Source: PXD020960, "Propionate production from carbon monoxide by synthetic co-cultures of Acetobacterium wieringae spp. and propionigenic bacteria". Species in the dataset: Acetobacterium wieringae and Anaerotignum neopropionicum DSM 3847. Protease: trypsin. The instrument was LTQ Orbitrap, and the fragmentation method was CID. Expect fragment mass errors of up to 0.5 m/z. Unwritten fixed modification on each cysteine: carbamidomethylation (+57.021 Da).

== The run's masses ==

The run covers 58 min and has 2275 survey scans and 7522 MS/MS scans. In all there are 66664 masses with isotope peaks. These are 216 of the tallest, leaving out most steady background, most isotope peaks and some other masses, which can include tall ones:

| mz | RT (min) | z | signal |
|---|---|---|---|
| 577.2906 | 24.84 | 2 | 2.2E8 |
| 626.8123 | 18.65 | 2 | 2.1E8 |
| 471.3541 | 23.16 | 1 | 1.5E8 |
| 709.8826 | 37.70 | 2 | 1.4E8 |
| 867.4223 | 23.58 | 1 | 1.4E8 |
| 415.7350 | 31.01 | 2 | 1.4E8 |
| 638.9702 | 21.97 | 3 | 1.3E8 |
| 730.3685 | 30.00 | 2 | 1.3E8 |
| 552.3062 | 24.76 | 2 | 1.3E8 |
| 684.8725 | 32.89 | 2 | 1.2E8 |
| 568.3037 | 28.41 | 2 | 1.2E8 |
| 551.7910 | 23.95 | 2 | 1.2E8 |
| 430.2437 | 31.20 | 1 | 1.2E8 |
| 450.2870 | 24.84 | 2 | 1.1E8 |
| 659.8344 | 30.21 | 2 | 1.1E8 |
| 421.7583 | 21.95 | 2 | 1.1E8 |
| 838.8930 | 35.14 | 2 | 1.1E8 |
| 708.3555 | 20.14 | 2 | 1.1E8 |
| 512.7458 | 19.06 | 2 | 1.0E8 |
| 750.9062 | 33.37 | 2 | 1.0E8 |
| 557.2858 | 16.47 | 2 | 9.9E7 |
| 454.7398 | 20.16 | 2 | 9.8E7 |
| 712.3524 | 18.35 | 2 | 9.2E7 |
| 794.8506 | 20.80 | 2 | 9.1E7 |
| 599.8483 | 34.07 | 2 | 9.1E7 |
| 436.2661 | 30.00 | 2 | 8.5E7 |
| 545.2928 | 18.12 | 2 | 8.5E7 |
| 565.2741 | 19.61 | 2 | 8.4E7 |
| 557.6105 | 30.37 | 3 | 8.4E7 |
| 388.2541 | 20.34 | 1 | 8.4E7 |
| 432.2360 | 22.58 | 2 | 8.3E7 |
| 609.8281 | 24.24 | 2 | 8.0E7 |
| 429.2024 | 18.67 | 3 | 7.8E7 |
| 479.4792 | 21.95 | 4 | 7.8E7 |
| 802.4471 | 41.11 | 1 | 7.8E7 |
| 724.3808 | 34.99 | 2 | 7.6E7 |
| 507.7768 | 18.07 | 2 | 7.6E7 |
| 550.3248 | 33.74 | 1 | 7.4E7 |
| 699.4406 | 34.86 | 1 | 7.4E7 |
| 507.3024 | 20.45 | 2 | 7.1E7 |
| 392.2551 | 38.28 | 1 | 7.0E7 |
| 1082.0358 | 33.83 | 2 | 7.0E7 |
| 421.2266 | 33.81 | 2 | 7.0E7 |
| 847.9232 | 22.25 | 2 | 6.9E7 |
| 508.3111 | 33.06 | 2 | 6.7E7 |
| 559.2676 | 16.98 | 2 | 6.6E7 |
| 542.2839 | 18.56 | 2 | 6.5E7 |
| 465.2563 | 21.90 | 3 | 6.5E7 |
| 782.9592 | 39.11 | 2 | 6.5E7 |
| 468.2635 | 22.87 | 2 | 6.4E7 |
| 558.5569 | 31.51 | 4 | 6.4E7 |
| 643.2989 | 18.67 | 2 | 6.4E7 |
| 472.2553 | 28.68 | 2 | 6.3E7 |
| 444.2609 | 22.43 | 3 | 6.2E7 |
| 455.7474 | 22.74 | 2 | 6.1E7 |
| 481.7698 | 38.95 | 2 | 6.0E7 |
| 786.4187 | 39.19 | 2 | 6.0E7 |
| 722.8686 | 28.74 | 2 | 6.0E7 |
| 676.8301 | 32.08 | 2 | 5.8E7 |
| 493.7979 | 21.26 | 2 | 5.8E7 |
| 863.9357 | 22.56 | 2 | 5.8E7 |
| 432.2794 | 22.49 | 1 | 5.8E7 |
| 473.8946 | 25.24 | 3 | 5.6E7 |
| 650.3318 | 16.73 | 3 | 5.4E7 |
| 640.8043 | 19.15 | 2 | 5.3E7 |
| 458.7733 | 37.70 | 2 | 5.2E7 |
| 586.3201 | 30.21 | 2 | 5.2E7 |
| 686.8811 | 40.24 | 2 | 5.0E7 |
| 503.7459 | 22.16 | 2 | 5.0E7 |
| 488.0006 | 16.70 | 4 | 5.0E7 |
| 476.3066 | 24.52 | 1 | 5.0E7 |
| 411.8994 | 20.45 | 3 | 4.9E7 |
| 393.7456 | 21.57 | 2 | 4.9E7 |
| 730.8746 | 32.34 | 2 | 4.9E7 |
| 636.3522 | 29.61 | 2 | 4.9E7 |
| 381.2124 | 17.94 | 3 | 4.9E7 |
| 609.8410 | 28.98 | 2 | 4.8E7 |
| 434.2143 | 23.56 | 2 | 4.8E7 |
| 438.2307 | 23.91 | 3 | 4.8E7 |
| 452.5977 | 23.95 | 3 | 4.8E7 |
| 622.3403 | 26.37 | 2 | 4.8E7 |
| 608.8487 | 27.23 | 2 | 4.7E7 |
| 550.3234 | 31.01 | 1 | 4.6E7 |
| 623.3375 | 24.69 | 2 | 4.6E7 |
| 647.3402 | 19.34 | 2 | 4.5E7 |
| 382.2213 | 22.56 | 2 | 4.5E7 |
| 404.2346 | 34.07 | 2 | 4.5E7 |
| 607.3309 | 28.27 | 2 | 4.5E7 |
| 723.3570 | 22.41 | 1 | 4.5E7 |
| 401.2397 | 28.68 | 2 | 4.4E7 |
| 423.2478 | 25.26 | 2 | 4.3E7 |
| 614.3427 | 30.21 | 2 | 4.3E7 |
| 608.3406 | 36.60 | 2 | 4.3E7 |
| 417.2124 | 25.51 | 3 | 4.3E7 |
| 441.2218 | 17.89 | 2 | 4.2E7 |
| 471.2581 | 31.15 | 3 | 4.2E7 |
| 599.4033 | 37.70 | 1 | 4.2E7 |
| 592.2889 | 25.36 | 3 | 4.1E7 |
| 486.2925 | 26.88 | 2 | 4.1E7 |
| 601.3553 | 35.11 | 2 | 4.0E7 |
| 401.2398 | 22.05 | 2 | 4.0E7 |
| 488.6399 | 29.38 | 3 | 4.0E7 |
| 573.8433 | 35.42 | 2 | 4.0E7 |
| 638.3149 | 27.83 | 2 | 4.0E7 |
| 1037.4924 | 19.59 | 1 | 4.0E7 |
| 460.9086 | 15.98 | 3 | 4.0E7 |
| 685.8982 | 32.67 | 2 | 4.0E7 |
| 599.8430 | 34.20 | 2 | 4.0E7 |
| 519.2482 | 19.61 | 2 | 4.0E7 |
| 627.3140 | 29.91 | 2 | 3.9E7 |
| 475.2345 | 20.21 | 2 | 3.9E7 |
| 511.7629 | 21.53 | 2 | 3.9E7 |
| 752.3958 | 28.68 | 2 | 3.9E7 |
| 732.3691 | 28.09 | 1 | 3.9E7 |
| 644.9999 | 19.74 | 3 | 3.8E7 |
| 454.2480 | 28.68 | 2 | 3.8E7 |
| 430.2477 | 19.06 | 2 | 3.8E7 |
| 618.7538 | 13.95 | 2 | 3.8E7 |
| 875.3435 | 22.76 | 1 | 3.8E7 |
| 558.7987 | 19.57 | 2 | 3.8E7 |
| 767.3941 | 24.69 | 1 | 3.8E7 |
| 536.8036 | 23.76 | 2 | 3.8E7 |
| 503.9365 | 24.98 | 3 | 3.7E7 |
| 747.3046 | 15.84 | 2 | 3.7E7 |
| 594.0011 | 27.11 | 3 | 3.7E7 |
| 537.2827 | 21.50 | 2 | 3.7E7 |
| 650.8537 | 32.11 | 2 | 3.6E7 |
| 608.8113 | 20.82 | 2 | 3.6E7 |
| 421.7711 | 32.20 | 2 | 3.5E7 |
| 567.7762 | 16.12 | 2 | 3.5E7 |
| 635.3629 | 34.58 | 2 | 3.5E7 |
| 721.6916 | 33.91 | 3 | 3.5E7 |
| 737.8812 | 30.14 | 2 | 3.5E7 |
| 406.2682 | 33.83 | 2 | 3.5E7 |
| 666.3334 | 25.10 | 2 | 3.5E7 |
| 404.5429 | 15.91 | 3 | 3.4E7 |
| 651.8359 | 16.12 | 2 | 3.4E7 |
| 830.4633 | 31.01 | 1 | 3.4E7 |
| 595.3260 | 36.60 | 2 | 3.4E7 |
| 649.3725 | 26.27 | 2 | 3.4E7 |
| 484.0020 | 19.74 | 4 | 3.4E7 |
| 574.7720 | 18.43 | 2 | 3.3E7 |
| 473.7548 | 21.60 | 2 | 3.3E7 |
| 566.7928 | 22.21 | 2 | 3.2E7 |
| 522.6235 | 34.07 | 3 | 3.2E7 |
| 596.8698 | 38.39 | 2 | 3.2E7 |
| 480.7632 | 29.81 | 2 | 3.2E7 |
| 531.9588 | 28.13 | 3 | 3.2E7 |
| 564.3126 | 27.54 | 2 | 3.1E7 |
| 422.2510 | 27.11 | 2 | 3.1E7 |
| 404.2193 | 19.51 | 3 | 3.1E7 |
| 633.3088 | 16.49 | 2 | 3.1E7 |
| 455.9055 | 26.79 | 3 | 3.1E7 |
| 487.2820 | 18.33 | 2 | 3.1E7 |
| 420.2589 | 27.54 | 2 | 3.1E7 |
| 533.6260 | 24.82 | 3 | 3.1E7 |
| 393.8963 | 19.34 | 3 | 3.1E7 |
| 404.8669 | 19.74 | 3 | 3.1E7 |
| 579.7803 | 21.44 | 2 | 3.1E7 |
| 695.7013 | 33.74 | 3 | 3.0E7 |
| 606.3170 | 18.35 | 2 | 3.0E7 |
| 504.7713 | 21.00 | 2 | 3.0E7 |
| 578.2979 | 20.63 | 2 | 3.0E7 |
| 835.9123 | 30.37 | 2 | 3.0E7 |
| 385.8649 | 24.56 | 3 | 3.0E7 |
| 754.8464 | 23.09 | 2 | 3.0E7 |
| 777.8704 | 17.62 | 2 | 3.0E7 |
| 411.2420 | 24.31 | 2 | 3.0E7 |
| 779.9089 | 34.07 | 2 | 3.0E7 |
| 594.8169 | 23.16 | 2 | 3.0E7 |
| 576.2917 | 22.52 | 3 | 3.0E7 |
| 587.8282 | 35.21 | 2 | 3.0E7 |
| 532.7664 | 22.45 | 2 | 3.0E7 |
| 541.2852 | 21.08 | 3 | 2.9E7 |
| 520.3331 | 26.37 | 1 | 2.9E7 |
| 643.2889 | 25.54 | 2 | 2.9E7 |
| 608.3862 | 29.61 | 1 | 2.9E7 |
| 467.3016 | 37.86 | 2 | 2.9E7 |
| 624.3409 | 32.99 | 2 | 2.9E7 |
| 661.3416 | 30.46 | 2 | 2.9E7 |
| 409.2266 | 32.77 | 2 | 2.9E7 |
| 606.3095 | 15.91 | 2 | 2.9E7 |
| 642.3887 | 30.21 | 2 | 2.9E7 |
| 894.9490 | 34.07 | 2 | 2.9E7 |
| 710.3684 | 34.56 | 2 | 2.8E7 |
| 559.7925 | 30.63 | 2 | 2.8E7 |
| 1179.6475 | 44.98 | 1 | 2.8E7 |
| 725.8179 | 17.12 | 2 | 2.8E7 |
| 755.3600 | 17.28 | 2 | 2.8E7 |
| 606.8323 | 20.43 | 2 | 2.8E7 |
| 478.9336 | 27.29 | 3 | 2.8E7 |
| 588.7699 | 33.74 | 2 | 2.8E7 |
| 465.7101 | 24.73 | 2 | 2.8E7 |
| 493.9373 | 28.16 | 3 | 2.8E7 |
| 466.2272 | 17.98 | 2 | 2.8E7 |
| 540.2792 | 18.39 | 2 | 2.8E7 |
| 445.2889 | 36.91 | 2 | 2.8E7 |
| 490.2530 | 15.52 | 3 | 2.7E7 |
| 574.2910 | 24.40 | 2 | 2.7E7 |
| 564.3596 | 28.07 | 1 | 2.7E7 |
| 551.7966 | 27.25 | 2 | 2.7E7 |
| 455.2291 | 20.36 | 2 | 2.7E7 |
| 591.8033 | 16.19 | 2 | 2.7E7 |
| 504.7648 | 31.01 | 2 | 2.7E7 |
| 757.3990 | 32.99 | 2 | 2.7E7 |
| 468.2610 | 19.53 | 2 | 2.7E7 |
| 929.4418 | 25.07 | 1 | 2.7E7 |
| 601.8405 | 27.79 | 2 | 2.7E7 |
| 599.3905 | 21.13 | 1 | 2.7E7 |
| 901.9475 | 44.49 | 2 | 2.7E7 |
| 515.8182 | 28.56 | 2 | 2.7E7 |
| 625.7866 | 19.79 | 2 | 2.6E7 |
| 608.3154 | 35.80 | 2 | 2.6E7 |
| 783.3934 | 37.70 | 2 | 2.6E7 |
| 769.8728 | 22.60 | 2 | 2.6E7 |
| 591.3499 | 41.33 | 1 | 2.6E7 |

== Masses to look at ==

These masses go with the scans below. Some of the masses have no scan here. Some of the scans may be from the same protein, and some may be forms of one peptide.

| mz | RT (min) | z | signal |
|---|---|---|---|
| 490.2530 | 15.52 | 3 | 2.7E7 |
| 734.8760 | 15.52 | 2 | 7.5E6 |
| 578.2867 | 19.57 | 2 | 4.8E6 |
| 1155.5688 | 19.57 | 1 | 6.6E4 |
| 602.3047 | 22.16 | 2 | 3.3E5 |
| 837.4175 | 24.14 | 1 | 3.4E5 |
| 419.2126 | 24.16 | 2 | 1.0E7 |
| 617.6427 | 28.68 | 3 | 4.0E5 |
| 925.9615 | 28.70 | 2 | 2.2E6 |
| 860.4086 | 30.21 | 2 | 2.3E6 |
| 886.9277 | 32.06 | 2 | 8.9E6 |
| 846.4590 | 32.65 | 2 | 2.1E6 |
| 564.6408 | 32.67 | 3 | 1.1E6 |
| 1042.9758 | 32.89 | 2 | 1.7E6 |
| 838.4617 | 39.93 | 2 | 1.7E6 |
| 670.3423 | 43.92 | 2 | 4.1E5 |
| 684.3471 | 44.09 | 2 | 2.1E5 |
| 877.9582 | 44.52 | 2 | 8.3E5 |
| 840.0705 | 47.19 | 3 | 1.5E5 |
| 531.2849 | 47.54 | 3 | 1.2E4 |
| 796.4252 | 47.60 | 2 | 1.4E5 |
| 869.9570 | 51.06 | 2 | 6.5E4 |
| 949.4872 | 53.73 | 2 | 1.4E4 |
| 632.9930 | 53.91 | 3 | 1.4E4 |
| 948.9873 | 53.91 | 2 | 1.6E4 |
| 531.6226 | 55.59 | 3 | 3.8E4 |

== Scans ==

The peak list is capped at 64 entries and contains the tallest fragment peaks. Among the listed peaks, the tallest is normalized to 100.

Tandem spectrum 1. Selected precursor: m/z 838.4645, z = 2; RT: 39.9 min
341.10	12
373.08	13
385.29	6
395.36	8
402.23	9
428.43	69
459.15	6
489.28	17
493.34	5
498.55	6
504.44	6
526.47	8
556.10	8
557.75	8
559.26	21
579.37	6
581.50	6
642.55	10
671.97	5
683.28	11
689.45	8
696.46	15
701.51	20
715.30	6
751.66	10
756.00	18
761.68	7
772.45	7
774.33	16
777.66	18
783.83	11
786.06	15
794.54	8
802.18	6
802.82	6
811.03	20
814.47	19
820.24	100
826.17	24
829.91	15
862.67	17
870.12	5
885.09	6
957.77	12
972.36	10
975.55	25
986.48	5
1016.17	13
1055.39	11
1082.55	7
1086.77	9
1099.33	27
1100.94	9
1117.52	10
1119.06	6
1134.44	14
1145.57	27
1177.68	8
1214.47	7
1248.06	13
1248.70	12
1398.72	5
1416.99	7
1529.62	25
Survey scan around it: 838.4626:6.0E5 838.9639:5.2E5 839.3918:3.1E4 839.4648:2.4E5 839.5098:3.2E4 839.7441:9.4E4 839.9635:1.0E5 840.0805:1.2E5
Matched peaks:
y4+	428.43
y5+	559.26
b7-H2O+	683.28
b7+	701.51
b8+	814.47
y8+	862.67
y9+	975.55
b11+	1117.52
y11+	1145.57
b12+	1248.70
b14-H2O+	1398.72
b15+	1529.62
Top candidate: LVACSGLLTTTMPALK - very strong, 99%

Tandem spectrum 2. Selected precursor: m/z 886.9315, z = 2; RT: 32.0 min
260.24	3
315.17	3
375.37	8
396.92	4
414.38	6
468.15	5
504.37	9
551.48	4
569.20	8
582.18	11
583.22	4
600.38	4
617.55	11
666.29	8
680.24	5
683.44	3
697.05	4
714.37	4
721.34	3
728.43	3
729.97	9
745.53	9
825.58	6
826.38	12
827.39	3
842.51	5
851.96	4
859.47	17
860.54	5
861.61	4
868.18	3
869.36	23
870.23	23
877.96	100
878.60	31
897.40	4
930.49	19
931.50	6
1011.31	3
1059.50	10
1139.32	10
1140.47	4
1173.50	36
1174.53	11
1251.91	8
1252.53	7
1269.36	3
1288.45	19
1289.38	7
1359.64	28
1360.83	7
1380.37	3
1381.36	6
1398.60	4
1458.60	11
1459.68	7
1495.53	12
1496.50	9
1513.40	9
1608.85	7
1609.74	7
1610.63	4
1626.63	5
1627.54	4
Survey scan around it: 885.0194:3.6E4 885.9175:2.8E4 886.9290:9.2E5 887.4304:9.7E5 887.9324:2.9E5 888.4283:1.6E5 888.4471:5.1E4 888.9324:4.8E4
Matched peaks:
y2+	260.24
b2+	315.17
y3+	375.37
b3+	414.38
b4-NH3+	468.15
y4+	504.37
b5-H2O+	582.18
y5+	617.55
y12++	680.24
b6+	714.37
y6-NH3+	728.43
y13++	729.97
y6+	745.53
b7-NH3+	826.38
b7-NH3+ M+1	827.39
y7-NH3+	842.51
y7+	859.47
y7+ M+1	860.54
prec-H2O++	877.96
b8-NH3+	897.40
y8+	930.49
y8+ M+1	931.50
b9-NH3+	1011.31
y9+	1059.50
b10-NH3+	1139.32
b10-NH3+ M+1	1140.47
y10+	1173.50
y10+ M+1	1174.53
b11-NH3+	1252.53
y11+	1288.45
y11+ M+1	1289.38
y12+	1359.64
y12+ M+1	1360.83
b12+	1398.60
y13+	1458.60
y13+ M+1	1459.68
b13-H2O+	1495.53
b13-H2O+ M+1	1496.50
b14-H2O+	1608.85
Top candidate: QWVADNEANQLEDIK - very strong, 99%

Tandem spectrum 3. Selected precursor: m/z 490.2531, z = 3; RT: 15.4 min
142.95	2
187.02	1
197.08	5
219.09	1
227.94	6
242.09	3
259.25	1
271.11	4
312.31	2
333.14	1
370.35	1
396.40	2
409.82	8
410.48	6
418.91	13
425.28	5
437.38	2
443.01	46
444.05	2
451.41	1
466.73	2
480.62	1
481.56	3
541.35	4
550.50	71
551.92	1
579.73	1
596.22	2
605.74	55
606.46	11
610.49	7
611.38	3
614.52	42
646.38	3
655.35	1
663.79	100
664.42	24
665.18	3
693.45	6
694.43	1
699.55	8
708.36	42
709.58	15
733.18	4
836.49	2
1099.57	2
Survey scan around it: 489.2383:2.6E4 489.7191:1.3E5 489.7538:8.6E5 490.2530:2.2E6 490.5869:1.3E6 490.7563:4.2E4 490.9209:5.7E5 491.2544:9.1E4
Matched peaks:
b2+	142.95
b3+	242.09
y5++	312.31
y11+++	443.01
y12+++	466.73
y9-H2O++	541.35
y9++	550.50
y5-NH3+	606.46
y10++	614.52
y11++	663.79
y12++	699.55
y9+	1099.57
Top candidate: AAVQPTYDKYGQK - very strong, 99%

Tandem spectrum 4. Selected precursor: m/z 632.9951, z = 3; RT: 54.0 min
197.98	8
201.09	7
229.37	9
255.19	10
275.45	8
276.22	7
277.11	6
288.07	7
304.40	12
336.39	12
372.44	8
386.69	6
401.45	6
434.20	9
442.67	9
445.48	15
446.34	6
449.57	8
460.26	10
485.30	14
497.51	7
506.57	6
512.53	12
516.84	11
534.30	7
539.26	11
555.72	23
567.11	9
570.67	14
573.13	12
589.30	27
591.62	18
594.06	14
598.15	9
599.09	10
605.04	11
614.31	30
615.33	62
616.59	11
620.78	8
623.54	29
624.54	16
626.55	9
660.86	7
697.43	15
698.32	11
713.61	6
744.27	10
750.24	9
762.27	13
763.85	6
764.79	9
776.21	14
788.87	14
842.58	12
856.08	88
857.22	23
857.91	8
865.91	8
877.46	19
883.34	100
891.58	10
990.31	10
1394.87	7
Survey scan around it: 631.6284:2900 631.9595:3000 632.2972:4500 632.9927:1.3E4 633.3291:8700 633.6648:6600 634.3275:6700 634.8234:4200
Matched peaks:
y8-H2O++	445.48
y4-H2O+	485.30
b10++	539.26
y5+	616.59
b14++	762.27
b8+	877.46
b16++	883.34
b9+	990.31
b13+	1394.87
Top candidate: TAEM[Oxidation]VDTIISGFIENKI - very weak, 30%

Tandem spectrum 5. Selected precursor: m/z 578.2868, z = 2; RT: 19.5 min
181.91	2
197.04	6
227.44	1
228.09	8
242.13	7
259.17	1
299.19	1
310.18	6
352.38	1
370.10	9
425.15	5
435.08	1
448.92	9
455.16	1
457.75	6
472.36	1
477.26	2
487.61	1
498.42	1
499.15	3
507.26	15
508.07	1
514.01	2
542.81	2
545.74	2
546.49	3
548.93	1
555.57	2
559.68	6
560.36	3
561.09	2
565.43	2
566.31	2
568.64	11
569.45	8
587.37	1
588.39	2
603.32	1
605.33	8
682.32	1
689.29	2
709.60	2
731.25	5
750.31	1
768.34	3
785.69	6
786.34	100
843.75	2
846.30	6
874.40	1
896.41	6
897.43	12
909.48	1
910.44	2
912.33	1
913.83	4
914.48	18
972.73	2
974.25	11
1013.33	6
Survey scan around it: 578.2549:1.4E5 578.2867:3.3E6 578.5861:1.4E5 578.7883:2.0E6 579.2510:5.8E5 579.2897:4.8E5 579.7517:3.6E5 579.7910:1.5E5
Compared with scan 3, the neutral mass is about 313.18 Da lighter. Recurring here: scan 3's b3+. Shifted by that mass, divided by the ion's charge: that scan's y9+ to 786.34 (y6+ here), y10++ to 457.75 (y7++ here), y11++ to 507.26 (y8++ here), y12++ to 542.81 (y9++ here).
Matched peaks:
y1+	181.91
b3+	242.13
y2+	310.18
b4+	370.10
y3+	425.15
y7++	457.75
y8++	507.26
y9++	542.81
y5+	689.29
b7+	731.25
y6-H2O+	768.34
y6+	786.34
b8+	846.30
y7-H2O+	896.41
y7-NH3+	897.43
y7+	914.48
b9+	974.25
y8+	1013.33
Top candidate: AAVQPTYDKY - very strong, 99%

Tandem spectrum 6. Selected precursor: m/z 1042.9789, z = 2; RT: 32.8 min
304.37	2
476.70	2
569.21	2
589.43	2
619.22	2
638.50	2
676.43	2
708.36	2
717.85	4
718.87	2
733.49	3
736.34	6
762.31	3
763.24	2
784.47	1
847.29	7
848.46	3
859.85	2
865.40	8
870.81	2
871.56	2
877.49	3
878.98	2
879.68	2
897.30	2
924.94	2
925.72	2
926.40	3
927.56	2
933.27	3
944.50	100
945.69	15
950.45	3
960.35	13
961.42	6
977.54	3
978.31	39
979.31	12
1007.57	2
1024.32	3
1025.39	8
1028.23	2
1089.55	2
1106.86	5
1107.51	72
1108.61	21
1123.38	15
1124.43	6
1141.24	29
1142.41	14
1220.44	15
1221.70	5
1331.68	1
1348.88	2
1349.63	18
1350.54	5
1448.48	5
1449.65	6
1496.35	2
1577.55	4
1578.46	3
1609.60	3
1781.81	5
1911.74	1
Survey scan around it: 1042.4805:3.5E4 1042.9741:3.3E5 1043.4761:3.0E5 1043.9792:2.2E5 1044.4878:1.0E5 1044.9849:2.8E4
Matched peaks:
y5+	589.43
b6-H2O+	619.22
y6+	676.43
y7+	733.49
b7+	736.34
b8+	865.40
y9-H2O+	926.40
y9+	944.50
y9+ M+1	945.69
a9+	950.45
b9-H2O+	960.35
b9-H2O+ M+1	961.42
b9+	978.31
b9+ M+1	979.31
y10-H2O+	1089.55
y10+	1107.51
y10+ M+1	1108.61
b10-H2O+	1123.38
b10-H2O+ M+1	1124.43
b10+	1141.24
b10+ M+1	1142.41
y11+ or b11-H2O+	1220.44
y12-H2O+	1331.68
y12+	1349.63
y12+ M+1	1350.54
y14+	1577.55
y14+ M+1	1578.46
b15+	1609.60
b17+	1781.81
Top candidate: TDGAYEVEIYPNGSLGDER - very strong, 99%

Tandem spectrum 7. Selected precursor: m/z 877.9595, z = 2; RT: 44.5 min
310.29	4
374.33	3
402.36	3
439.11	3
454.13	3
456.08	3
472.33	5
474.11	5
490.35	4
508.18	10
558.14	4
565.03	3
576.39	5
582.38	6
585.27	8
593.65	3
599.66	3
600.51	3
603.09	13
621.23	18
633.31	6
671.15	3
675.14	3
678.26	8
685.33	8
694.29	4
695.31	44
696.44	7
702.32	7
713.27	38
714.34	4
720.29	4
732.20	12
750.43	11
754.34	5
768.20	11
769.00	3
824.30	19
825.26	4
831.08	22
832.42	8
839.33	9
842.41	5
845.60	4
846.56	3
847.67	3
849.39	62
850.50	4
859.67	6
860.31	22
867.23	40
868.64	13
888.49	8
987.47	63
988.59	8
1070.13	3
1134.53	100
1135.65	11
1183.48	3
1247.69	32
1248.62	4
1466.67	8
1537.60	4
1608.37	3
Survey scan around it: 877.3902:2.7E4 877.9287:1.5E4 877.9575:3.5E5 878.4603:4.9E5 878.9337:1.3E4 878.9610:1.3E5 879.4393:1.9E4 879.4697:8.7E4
Matched peaks:
y4+	402.36
b5+	508.18
b6-H2O+	603.09
b6+	621.23
b7-H2O+	750.43
b7+	768.20
b7+ M+1	769.00
a8+	839.33
b8-H2O+	849.39
b8-H2O+ M+1	850.50
b8+	867.23
prec-H2O++	868.64
y8+	888.49
y9+	987.47
y9+ M+1	988.59
y10+	1134.53
y10+ M+1	1135.65
y11+	1247.69
y11+ M+1	1248.62
b13+	1466.67
b14+	1537.60
Top candidate: FSSGEIFVPEM[Oxidation]LIAAK - very strong, 99%

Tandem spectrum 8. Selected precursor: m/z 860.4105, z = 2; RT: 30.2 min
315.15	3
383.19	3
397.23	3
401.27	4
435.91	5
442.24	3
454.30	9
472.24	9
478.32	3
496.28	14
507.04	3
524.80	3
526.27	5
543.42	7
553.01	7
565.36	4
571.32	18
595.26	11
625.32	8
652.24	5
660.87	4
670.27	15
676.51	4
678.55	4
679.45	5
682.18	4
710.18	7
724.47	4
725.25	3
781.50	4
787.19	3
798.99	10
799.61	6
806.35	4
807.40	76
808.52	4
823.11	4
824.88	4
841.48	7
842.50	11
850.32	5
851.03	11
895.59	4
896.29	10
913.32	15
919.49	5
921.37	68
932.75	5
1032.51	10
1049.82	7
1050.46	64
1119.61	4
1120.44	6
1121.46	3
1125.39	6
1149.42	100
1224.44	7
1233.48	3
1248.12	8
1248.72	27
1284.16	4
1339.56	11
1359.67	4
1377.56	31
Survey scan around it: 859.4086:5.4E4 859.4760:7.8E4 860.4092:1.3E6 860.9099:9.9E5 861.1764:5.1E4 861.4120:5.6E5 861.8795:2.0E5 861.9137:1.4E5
Matched peaks:
a4+	315.15
b5-H2O+	454.30
b5+	472.24
y4-H2O+	478.32
y4+	496.28
b6+	571.32
y5+	595.26
b7-H2O+	652.24
b7+	670.27
y6+	710.18
y7+	807.40
y7+ M+1	808.52
y15++	824.88
prec-H2O++	851.03
b9-NH3+	896.29
b9+	913.32
y8+	921.37
y9-H2O+	1032.51
y9+	1050.46
b11+	1125.39
y10+	1149.42
b12+	1224.44
y11+	1248.72
b13+	1339.56
y12-H2O+	1359.67
y12+	1377.56
Top candidate: AN[Deamidated]GVEVVENPDVDSFK - strong, 95%

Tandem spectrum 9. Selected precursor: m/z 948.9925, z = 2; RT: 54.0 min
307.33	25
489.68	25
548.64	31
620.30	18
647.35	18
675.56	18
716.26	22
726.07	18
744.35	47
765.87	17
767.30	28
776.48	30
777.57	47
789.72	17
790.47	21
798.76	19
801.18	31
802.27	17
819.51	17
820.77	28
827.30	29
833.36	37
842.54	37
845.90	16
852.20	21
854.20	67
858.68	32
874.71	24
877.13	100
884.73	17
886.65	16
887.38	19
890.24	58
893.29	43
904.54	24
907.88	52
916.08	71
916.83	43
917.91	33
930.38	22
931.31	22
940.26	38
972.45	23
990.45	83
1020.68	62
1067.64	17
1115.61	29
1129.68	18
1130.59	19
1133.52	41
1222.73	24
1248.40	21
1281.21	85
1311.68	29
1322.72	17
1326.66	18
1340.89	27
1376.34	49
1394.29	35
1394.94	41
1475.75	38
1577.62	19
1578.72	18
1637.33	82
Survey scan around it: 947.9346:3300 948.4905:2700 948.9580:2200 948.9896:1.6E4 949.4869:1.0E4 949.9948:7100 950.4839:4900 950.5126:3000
Matched peaks:
y12++	675.56
b8+	877.13
prec-H2O++	940.26
b9-H2O+	972.45
b9+	990.45
y9+	1020.68
y10-H2O+	1115.61
y10+	1133.52
Top candidate: TAEM[Oxidation]VDTIISGFIENKI - moderate, 75%

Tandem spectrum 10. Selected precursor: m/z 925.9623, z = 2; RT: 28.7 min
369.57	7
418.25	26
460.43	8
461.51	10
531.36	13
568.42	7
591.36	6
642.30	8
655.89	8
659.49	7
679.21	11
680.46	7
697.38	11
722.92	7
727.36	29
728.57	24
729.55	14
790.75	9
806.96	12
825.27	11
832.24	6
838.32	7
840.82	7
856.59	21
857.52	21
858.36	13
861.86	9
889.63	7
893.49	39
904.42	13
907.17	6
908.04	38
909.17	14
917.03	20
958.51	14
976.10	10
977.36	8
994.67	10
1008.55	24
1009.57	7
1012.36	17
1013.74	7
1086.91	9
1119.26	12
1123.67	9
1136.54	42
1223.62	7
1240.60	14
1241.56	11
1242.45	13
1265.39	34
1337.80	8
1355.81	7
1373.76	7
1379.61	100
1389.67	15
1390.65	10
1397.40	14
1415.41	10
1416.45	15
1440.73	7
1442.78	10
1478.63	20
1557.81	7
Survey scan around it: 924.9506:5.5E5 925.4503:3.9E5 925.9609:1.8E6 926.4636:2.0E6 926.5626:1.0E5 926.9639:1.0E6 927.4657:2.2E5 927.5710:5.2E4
Matched peaks:
y4+	418.25
y5+	531.36
b6-H2O+	568.42
y6-NH3+	642.30
y6+	659.49
b7-H2O+	697.38
y15++	840.82
y8+	893.49
prec-H2O++	917.03
b9+	958.51
y9+	1008.55
y9+ M+1	1009.57
y10+	1136.54
y11+	1265.39
y12+	1379.61
y13+	1478.63
b15-H2O+	1557.81
Top candidate: LGTTVNEQDSFQIAAEK - very strong, 99%

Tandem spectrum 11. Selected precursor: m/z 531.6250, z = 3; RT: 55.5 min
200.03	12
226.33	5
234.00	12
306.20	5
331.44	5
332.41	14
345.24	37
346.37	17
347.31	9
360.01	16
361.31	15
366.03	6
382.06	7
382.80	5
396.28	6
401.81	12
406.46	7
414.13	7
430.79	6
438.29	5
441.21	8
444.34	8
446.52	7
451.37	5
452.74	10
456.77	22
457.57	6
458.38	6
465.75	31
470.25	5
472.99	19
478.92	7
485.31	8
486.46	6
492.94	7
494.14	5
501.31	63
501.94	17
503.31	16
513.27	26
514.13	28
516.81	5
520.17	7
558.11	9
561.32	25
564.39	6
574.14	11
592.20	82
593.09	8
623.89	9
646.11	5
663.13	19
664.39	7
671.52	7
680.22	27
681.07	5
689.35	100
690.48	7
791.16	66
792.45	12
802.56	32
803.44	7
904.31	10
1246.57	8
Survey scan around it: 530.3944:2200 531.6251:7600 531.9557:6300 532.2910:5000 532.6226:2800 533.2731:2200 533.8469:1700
Matched peaks:
y2+	234.00
y6++	345.24
b3+	366.03
b7++	396.28
y7++	401.81
b8++	452.74
y8-H2O++	456.77
y8++	465.75
y9++	501.31
b9++	516.81
y10++	558.11
y5+	561.32
b10++ or b5-H2O+	574.14
b5+	592.20
b5+ M+1	593.09
b11++	623.89
b12++	680.22
y6+	689.35
y6+ M+1	690.48
b7+	791.16
y7+	802.56
y7+ M+1	803.44
b8+	904.31
b11+	1246.57
Top candidate: YSDLIAQIQDVLSK - very strong, 99%

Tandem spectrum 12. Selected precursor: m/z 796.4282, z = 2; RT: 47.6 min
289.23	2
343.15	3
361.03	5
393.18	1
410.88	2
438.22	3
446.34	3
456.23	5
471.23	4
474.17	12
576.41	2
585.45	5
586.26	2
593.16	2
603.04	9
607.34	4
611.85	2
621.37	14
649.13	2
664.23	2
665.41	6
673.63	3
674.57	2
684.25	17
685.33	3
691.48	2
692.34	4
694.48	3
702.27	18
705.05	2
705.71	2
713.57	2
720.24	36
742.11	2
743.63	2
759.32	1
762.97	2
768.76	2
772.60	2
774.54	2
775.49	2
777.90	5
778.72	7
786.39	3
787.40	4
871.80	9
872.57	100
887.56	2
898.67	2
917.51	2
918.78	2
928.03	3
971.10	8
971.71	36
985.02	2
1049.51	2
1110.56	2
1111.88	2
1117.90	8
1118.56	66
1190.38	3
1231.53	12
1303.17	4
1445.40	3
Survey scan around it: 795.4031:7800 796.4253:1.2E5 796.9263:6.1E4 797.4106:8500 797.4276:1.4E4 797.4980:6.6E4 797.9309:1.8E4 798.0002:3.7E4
Matched peaks:
y3+	289.23
b4-H2O+	343.15
b4+	361.03
a5+	446.34
b5-H2O+	456.23
b5+	474.17
b6-H2O+	603.04
y11-H2O++	607.34
b6+	621.37
a7+	692.34
b7-H2O+	702.27
b7+	720.24
prec-H2O++	787.40
y8+	872.57
y9+	971.71
y10+	1118.56
b11+	1190.38
y11+	1231.53
Top candidate: SSGEIFVPEMLIAAK - very strong, 99%

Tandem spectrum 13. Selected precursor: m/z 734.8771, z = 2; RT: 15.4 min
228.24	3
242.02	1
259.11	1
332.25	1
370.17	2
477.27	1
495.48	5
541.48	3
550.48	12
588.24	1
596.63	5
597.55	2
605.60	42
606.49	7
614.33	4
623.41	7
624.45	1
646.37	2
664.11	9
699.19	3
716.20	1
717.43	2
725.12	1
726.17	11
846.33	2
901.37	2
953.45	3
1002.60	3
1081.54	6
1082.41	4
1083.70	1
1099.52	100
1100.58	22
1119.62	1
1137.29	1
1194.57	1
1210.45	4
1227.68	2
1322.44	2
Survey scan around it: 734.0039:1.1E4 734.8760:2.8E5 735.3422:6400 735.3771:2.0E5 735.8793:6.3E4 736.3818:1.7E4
The same neutral mass as scan 3, in a different charge state and at about the same time. Shared peaks include scan 3's y9+, y10++ and y11++.
Matched peaks:
y3+	332.25
y4+	495.48
y9-H2O++	541.48
y9++ or b6-H2O+	550.48
y10-H2O++ or y5-H2O+	605.60
y10++	614.33
y5+	623.41
y5+ M+1	624.45
y11++	664.11
prec-H2O++	726.17
y7+	901.37
y8+	1002.60
y9-H2O+	1081.54
y9-H2O+ M+1	1082.41
y9+	1099.52
y9+ M+1	1100.58
b11+	1194.57
y10-NH3+	1210.45
y10+	1227.68
Top candidate: AAVQPTYDKYGQK - very strong, 99%

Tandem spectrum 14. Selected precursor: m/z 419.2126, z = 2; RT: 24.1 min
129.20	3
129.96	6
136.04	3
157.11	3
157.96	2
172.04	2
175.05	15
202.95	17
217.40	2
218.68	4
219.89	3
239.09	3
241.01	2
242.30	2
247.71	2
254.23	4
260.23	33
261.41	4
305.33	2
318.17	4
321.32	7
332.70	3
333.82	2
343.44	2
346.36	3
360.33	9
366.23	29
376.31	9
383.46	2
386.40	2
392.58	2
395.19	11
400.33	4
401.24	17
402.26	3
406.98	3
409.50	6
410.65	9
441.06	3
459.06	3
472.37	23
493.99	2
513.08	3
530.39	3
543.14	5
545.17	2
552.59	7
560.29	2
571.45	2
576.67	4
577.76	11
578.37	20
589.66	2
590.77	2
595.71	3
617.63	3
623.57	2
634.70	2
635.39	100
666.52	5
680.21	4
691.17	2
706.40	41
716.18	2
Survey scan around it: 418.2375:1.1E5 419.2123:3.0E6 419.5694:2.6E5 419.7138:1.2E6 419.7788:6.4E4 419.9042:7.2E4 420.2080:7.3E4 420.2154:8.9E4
Matched peaks:
y1-H2O+	129.20
imm Y	136.04
a2+	175.05
b2+	202.95
y2+	260.23
b3+	366.23
y4+	472.37
b5+	578.37
y5+	635.39
y6+	706.40
Top candidate: MAYPDLK - very strong, 98%

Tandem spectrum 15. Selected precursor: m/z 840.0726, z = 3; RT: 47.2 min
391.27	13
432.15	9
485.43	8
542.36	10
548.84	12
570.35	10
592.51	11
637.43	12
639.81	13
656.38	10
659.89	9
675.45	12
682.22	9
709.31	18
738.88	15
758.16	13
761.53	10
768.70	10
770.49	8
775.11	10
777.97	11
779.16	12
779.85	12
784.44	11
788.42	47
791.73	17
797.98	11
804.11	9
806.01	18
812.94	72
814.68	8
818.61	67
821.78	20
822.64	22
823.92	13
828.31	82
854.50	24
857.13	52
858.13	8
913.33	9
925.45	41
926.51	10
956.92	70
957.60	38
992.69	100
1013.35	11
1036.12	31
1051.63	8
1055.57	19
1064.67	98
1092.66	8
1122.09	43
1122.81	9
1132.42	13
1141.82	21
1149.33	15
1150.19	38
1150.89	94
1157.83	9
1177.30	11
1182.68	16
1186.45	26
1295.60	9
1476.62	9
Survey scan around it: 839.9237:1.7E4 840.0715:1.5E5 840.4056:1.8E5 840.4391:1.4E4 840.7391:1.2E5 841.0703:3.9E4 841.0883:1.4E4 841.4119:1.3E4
Matched peaks:
b4+	391.27
y4+	432.15
b14-H2O++	659.89
y6+	682.22
b16-H2O++	738.88
y15++	777.97
b17-H2O++ or b9-H2O+	788.42
b18-H2O++	823.92
y16++	828.31
y8+	854.50
y17++	857.13
y9+	925.45
y9+ M+1	926.51
y19++	956.92
y20++	992.69
y21++	1036.12
y22++	1064.67
b23-H2O++	1092.66
y23++	1122.09
b24-H2O++	1149.33
y24++	1150.89
y12+	1182.68
y25++ or b25++	1186.45
y13+	1295.60
b16-H2O+	1476.62
Top candidate: M[Oxidation]AGDGSASLGTCVIGTVAGDLHDIGK - very strong, 99%

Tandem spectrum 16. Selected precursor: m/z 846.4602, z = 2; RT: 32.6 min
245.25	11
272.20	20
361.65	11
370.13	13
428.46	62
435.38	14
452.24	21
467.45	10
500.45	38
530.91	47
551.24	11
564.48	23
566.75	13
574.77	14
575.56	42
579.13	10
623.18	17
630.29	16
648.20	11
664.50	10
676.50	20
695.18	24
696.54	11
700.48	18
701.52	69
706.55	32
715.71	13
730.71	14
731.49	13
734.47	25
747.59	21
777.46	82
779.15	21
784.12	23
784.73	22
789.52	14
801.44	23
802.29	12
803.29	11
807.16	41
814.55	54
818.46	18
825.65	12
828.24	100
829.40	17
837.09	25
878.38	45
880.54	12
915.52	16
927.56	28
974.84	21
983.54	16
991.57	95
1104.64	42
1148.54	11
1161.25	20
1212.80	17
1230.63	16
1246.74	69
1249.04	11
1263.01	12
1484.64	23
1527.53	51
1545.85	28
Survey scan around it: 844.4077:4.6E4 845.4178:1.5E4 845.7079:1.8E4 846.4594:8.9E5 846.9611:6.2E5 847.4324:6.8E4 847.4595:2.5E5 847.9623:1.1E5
Relative to scan 1, the neutral mass is about 15.99 Da heavier. Recurring here: scan 1's b7+, b8+ and y4+. Moved by the same mass: scan 1's b15+ to 1545.85, y5+ to 575.56, y8+ to 878.38, y9+ to 991.57.
Matched peaks:
y4+	428.46
y5+	575.56
y6+	676.50
b7+	701.52
y7+	777.46
b8+	814.55
y8+	878.38
b9+	915.52
y9+	991.57
y10+	1104.64
y12-H2O+	1230.63
b12-H2O+	1246.74
b15+	1545.85
Top candidate: LVACSGLLTTTM[Oxidation]PALK - very strong, 99%

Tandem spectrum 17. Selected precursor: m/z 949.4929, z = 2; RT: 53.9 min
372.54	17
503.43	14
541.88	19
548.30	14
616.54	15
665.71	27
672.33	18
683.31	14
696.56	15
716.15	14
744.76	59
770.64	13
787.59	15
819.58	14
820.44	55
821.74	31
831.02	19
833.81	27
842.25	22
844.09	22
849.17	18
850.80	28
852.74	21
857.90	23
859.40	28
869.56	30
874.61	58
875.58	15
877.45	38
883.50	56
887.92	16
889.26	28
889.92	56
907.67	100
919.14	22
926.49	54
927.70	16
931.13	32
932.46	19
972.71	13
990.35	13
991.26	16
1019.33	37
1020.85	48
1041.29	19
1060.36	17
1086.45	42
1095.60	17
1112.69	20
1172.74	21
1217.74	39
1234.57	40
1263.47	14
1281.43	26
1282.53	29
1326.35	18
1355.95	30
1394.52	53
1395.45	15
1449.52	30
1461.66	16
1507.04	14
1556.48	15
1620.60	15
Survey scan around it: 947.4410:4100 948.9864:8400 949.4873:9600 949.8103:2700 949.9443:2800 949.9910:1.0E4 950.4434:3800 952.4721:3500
Matched peaks:
y4+	503.43
b5+	548.30
y5+	616.54
y7+	820.44
b8-H2O+	859.40
b8+	877.45
b16++	883.50
y8+	907.67
b9+	990.35
y9+	1020.85
y11+	1234.57
b12-H2O+	1263.47
b12+	1281.43
b13+	1394.52
b13+ M+1	1395.45
Top candidate: TAEM[Oxidation]VDTIISGFIENKI as its M+1 isotope - very strong, 99%

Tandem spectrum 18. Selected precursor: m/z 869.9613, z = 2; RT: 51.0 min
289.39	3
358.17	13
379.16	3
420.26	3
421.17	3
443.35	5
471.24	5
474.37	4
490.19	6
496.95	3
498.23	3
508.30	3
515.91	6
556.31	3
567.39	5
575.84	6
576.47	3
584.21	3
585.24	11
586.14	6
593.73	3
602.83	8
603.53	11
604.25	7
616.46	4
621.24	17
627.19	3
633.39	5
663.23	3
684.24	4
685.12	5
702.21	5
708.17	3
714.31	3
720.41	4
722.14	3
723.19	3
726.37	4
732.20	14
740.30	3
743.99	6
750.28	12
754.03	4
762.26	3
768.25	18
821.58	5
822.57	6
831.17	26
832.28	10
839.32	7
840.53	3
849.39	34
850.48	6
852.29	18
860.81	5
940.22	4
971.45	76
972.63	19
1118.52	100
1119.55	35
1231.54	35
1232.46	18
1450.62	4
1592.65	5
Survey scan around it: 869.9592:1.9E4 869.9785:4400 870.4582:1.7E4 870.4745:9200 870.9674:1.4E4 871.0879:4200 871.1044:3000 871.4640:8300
Compared with scan 7, the neutral mass is about 16.00 Da lighter. The peaks in common include that scan's b6+ and b7+. Shifted by that mass: that scan's b13+ to 1450.62, y9+ to 971.45, y10+ to 1118.52, y11+ to 1231.54.
Matched peaks:
b4+	379.16
b5-H2O+	490.19
y5-NH3+	498.23
y11++	616.46
b6+	621.24
a7+	740.30
b7-H2O+	750.28
b7+	768.25
a8+	839.32
b8-H2O+	849.39
b8-H2O+ M+1	850.48
prec-H2O++	860.81
y9+	971.45
y9+ M+1	972.63
y10+	1118.52
y10+ M+1	1119.55
y11+	1231.54
y11+ M+1	1232.46
b13+	1450.62
b15+	1592.65
Top candidate: FSSGEIFVPEMLIAAK - strong, 90%

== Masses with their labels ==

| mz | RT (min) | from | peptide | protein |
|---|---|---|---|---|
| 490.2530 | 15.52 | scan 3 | AAVQPTYDKYGQK | 2,3-diketo-L-gulonate-binding periplasmic protein YiaO (A0A136WDZ7) |
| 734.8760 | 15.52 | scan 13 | AAVQPTYDKYGQK | 2,3-diketo-L-gulonate-binding periplasmic protein YiaO (A0A136WDZ7) |
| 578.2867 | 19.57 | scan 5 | AAVQPTYDKY | 2,3-diketo-L-gulonate-binding periplasmic protein YiaO (A0A136WDZ7) |
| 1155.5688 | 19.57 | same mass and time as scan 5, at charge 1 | AAVQPTYDKY | 2,3-diketo-L-gulonate-binding periplasmic protein YiaO (A0A136WDZ7) |
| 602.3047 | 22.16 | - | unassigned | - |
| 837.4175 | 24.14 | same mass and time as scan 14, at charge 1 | MAYPDLK | Cobalamin-binding protein (A0A5D0WR33) |
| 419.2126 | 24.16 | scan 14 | MAYPDLK | Cobalamin-binding protein (A0A5D0WR33) |
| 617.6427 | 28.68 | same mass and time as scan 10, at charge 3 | LGTTVNEQDSFQIAAEK | 2,3-diketo-L-gulonate-binding periplasmic protein YiaO (A0A136WDZ7) |
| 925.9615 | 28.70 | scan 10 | LGTTVNEQDSFQIAAEK | 2,3-diketo-L-gulonate-binding periplasmic protein YiaO (A0A136WDZ7) |
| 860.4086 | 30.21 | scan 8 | AN[Deamidated]GVEVVENPDVDSFK | 2,3-diketo-L-gulonate-binding periplasmic protein YiaO (A0A136WDZ7) |
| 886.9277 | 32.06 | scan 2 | QWVADNEANQLEDIK | 2,3-diketo-L-gulonate-binding periplasmic protein YiaO (A0A136WDZ7) |
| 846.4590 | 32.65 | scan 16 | LVACSGLLTTTM[Oxidation]PALK | Cobalamin-binding protein (A0A5D0WR33) |
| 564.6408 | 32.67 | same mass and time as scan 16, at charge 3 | LVACSGLLTTTM[Oxidation]PALK | Cobalamin-binding protein (A0A5D0WR33) |
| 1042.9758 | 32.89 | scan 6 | TDGAYEVEIYPNGSLGDER | 2,3-diketo-L-gulonate-binding periplasmic protein YiaO (A0A136WDZ7) |
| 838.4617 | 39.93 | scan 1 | LVACSGLLTTTMPALK | Cobalamin-binding protein (A0A5D0WR33) |
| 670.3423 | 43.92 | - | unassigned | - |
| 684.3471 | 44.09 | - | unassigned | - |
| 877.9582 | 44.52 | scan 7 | FSSGEIFVPEM[Oxidation]LIAAK | Cobalamin-binding protein (A0A5D0WR33) |
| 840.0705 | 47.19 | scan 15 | M[Oxidation]AGDGSASLGTCVIGTVAGDLHDIGK | Cobalamin-binding protein (A0A5D0WR33) |
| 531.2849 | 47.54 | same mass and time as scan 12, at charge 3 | SSGEIFVPEMLIAAK | Cobalamin-binding protein (A0A5D0WR33) |
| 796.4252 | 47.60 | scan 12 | SSGEIFVPEMLIAAK | Cobalamin-binding protein (A0A5D0WR33) |
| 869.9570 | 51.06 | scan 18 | FSSGEIFVPEMLIAAK | Cobalamin-binding protein (A0A5D0WR33) |
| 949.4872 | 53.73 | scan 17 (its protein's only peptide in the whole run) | TAEM[Oxidation]VDTIISGFIENKI as its M+1 isotope | slmA (rests on one peptide) |
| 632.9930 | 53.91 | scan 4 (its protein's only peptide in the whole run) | TAEM[Oxidation]VDTIISGFIENKI (only a guess) | slmA, if the peptide is right (rests on one peptide) |
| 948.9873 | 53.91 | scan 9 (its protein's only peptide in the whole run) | TAEM[Oxidation]VDTIISGFIENKI (uncertain) | slmA, if the peptide is right (rests on one peptide) |
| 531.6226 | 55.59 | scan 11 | YSDLIAQIQDVLSK | 2,3-diketo-L-gulonate-binding periplasmic protein YiaO (A0A136WDZ7) |

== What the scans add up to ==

- Scans 1, 7, 12, 14, 15, 16 and 18: 5 peptides of Cobalamin-binding protein (FXB42_06250, A0A5D0WR33, Acetobacterium wieringae). These scans cover residues 51-66, 79-104, 142-157 and 165-171 of its 209 residues.
- Scans 2, 3, 5, 6, 8, 10, 11 and 13: 7 peptides of 2,3-diketo-L-gulonate-binding periplasmic protein YiaO (yiaO_2, A0A136WDZ7, Anaerotignum neopropionicum). These scans cover residues 46-62, 71-89 and 285-342 of its 342 residues.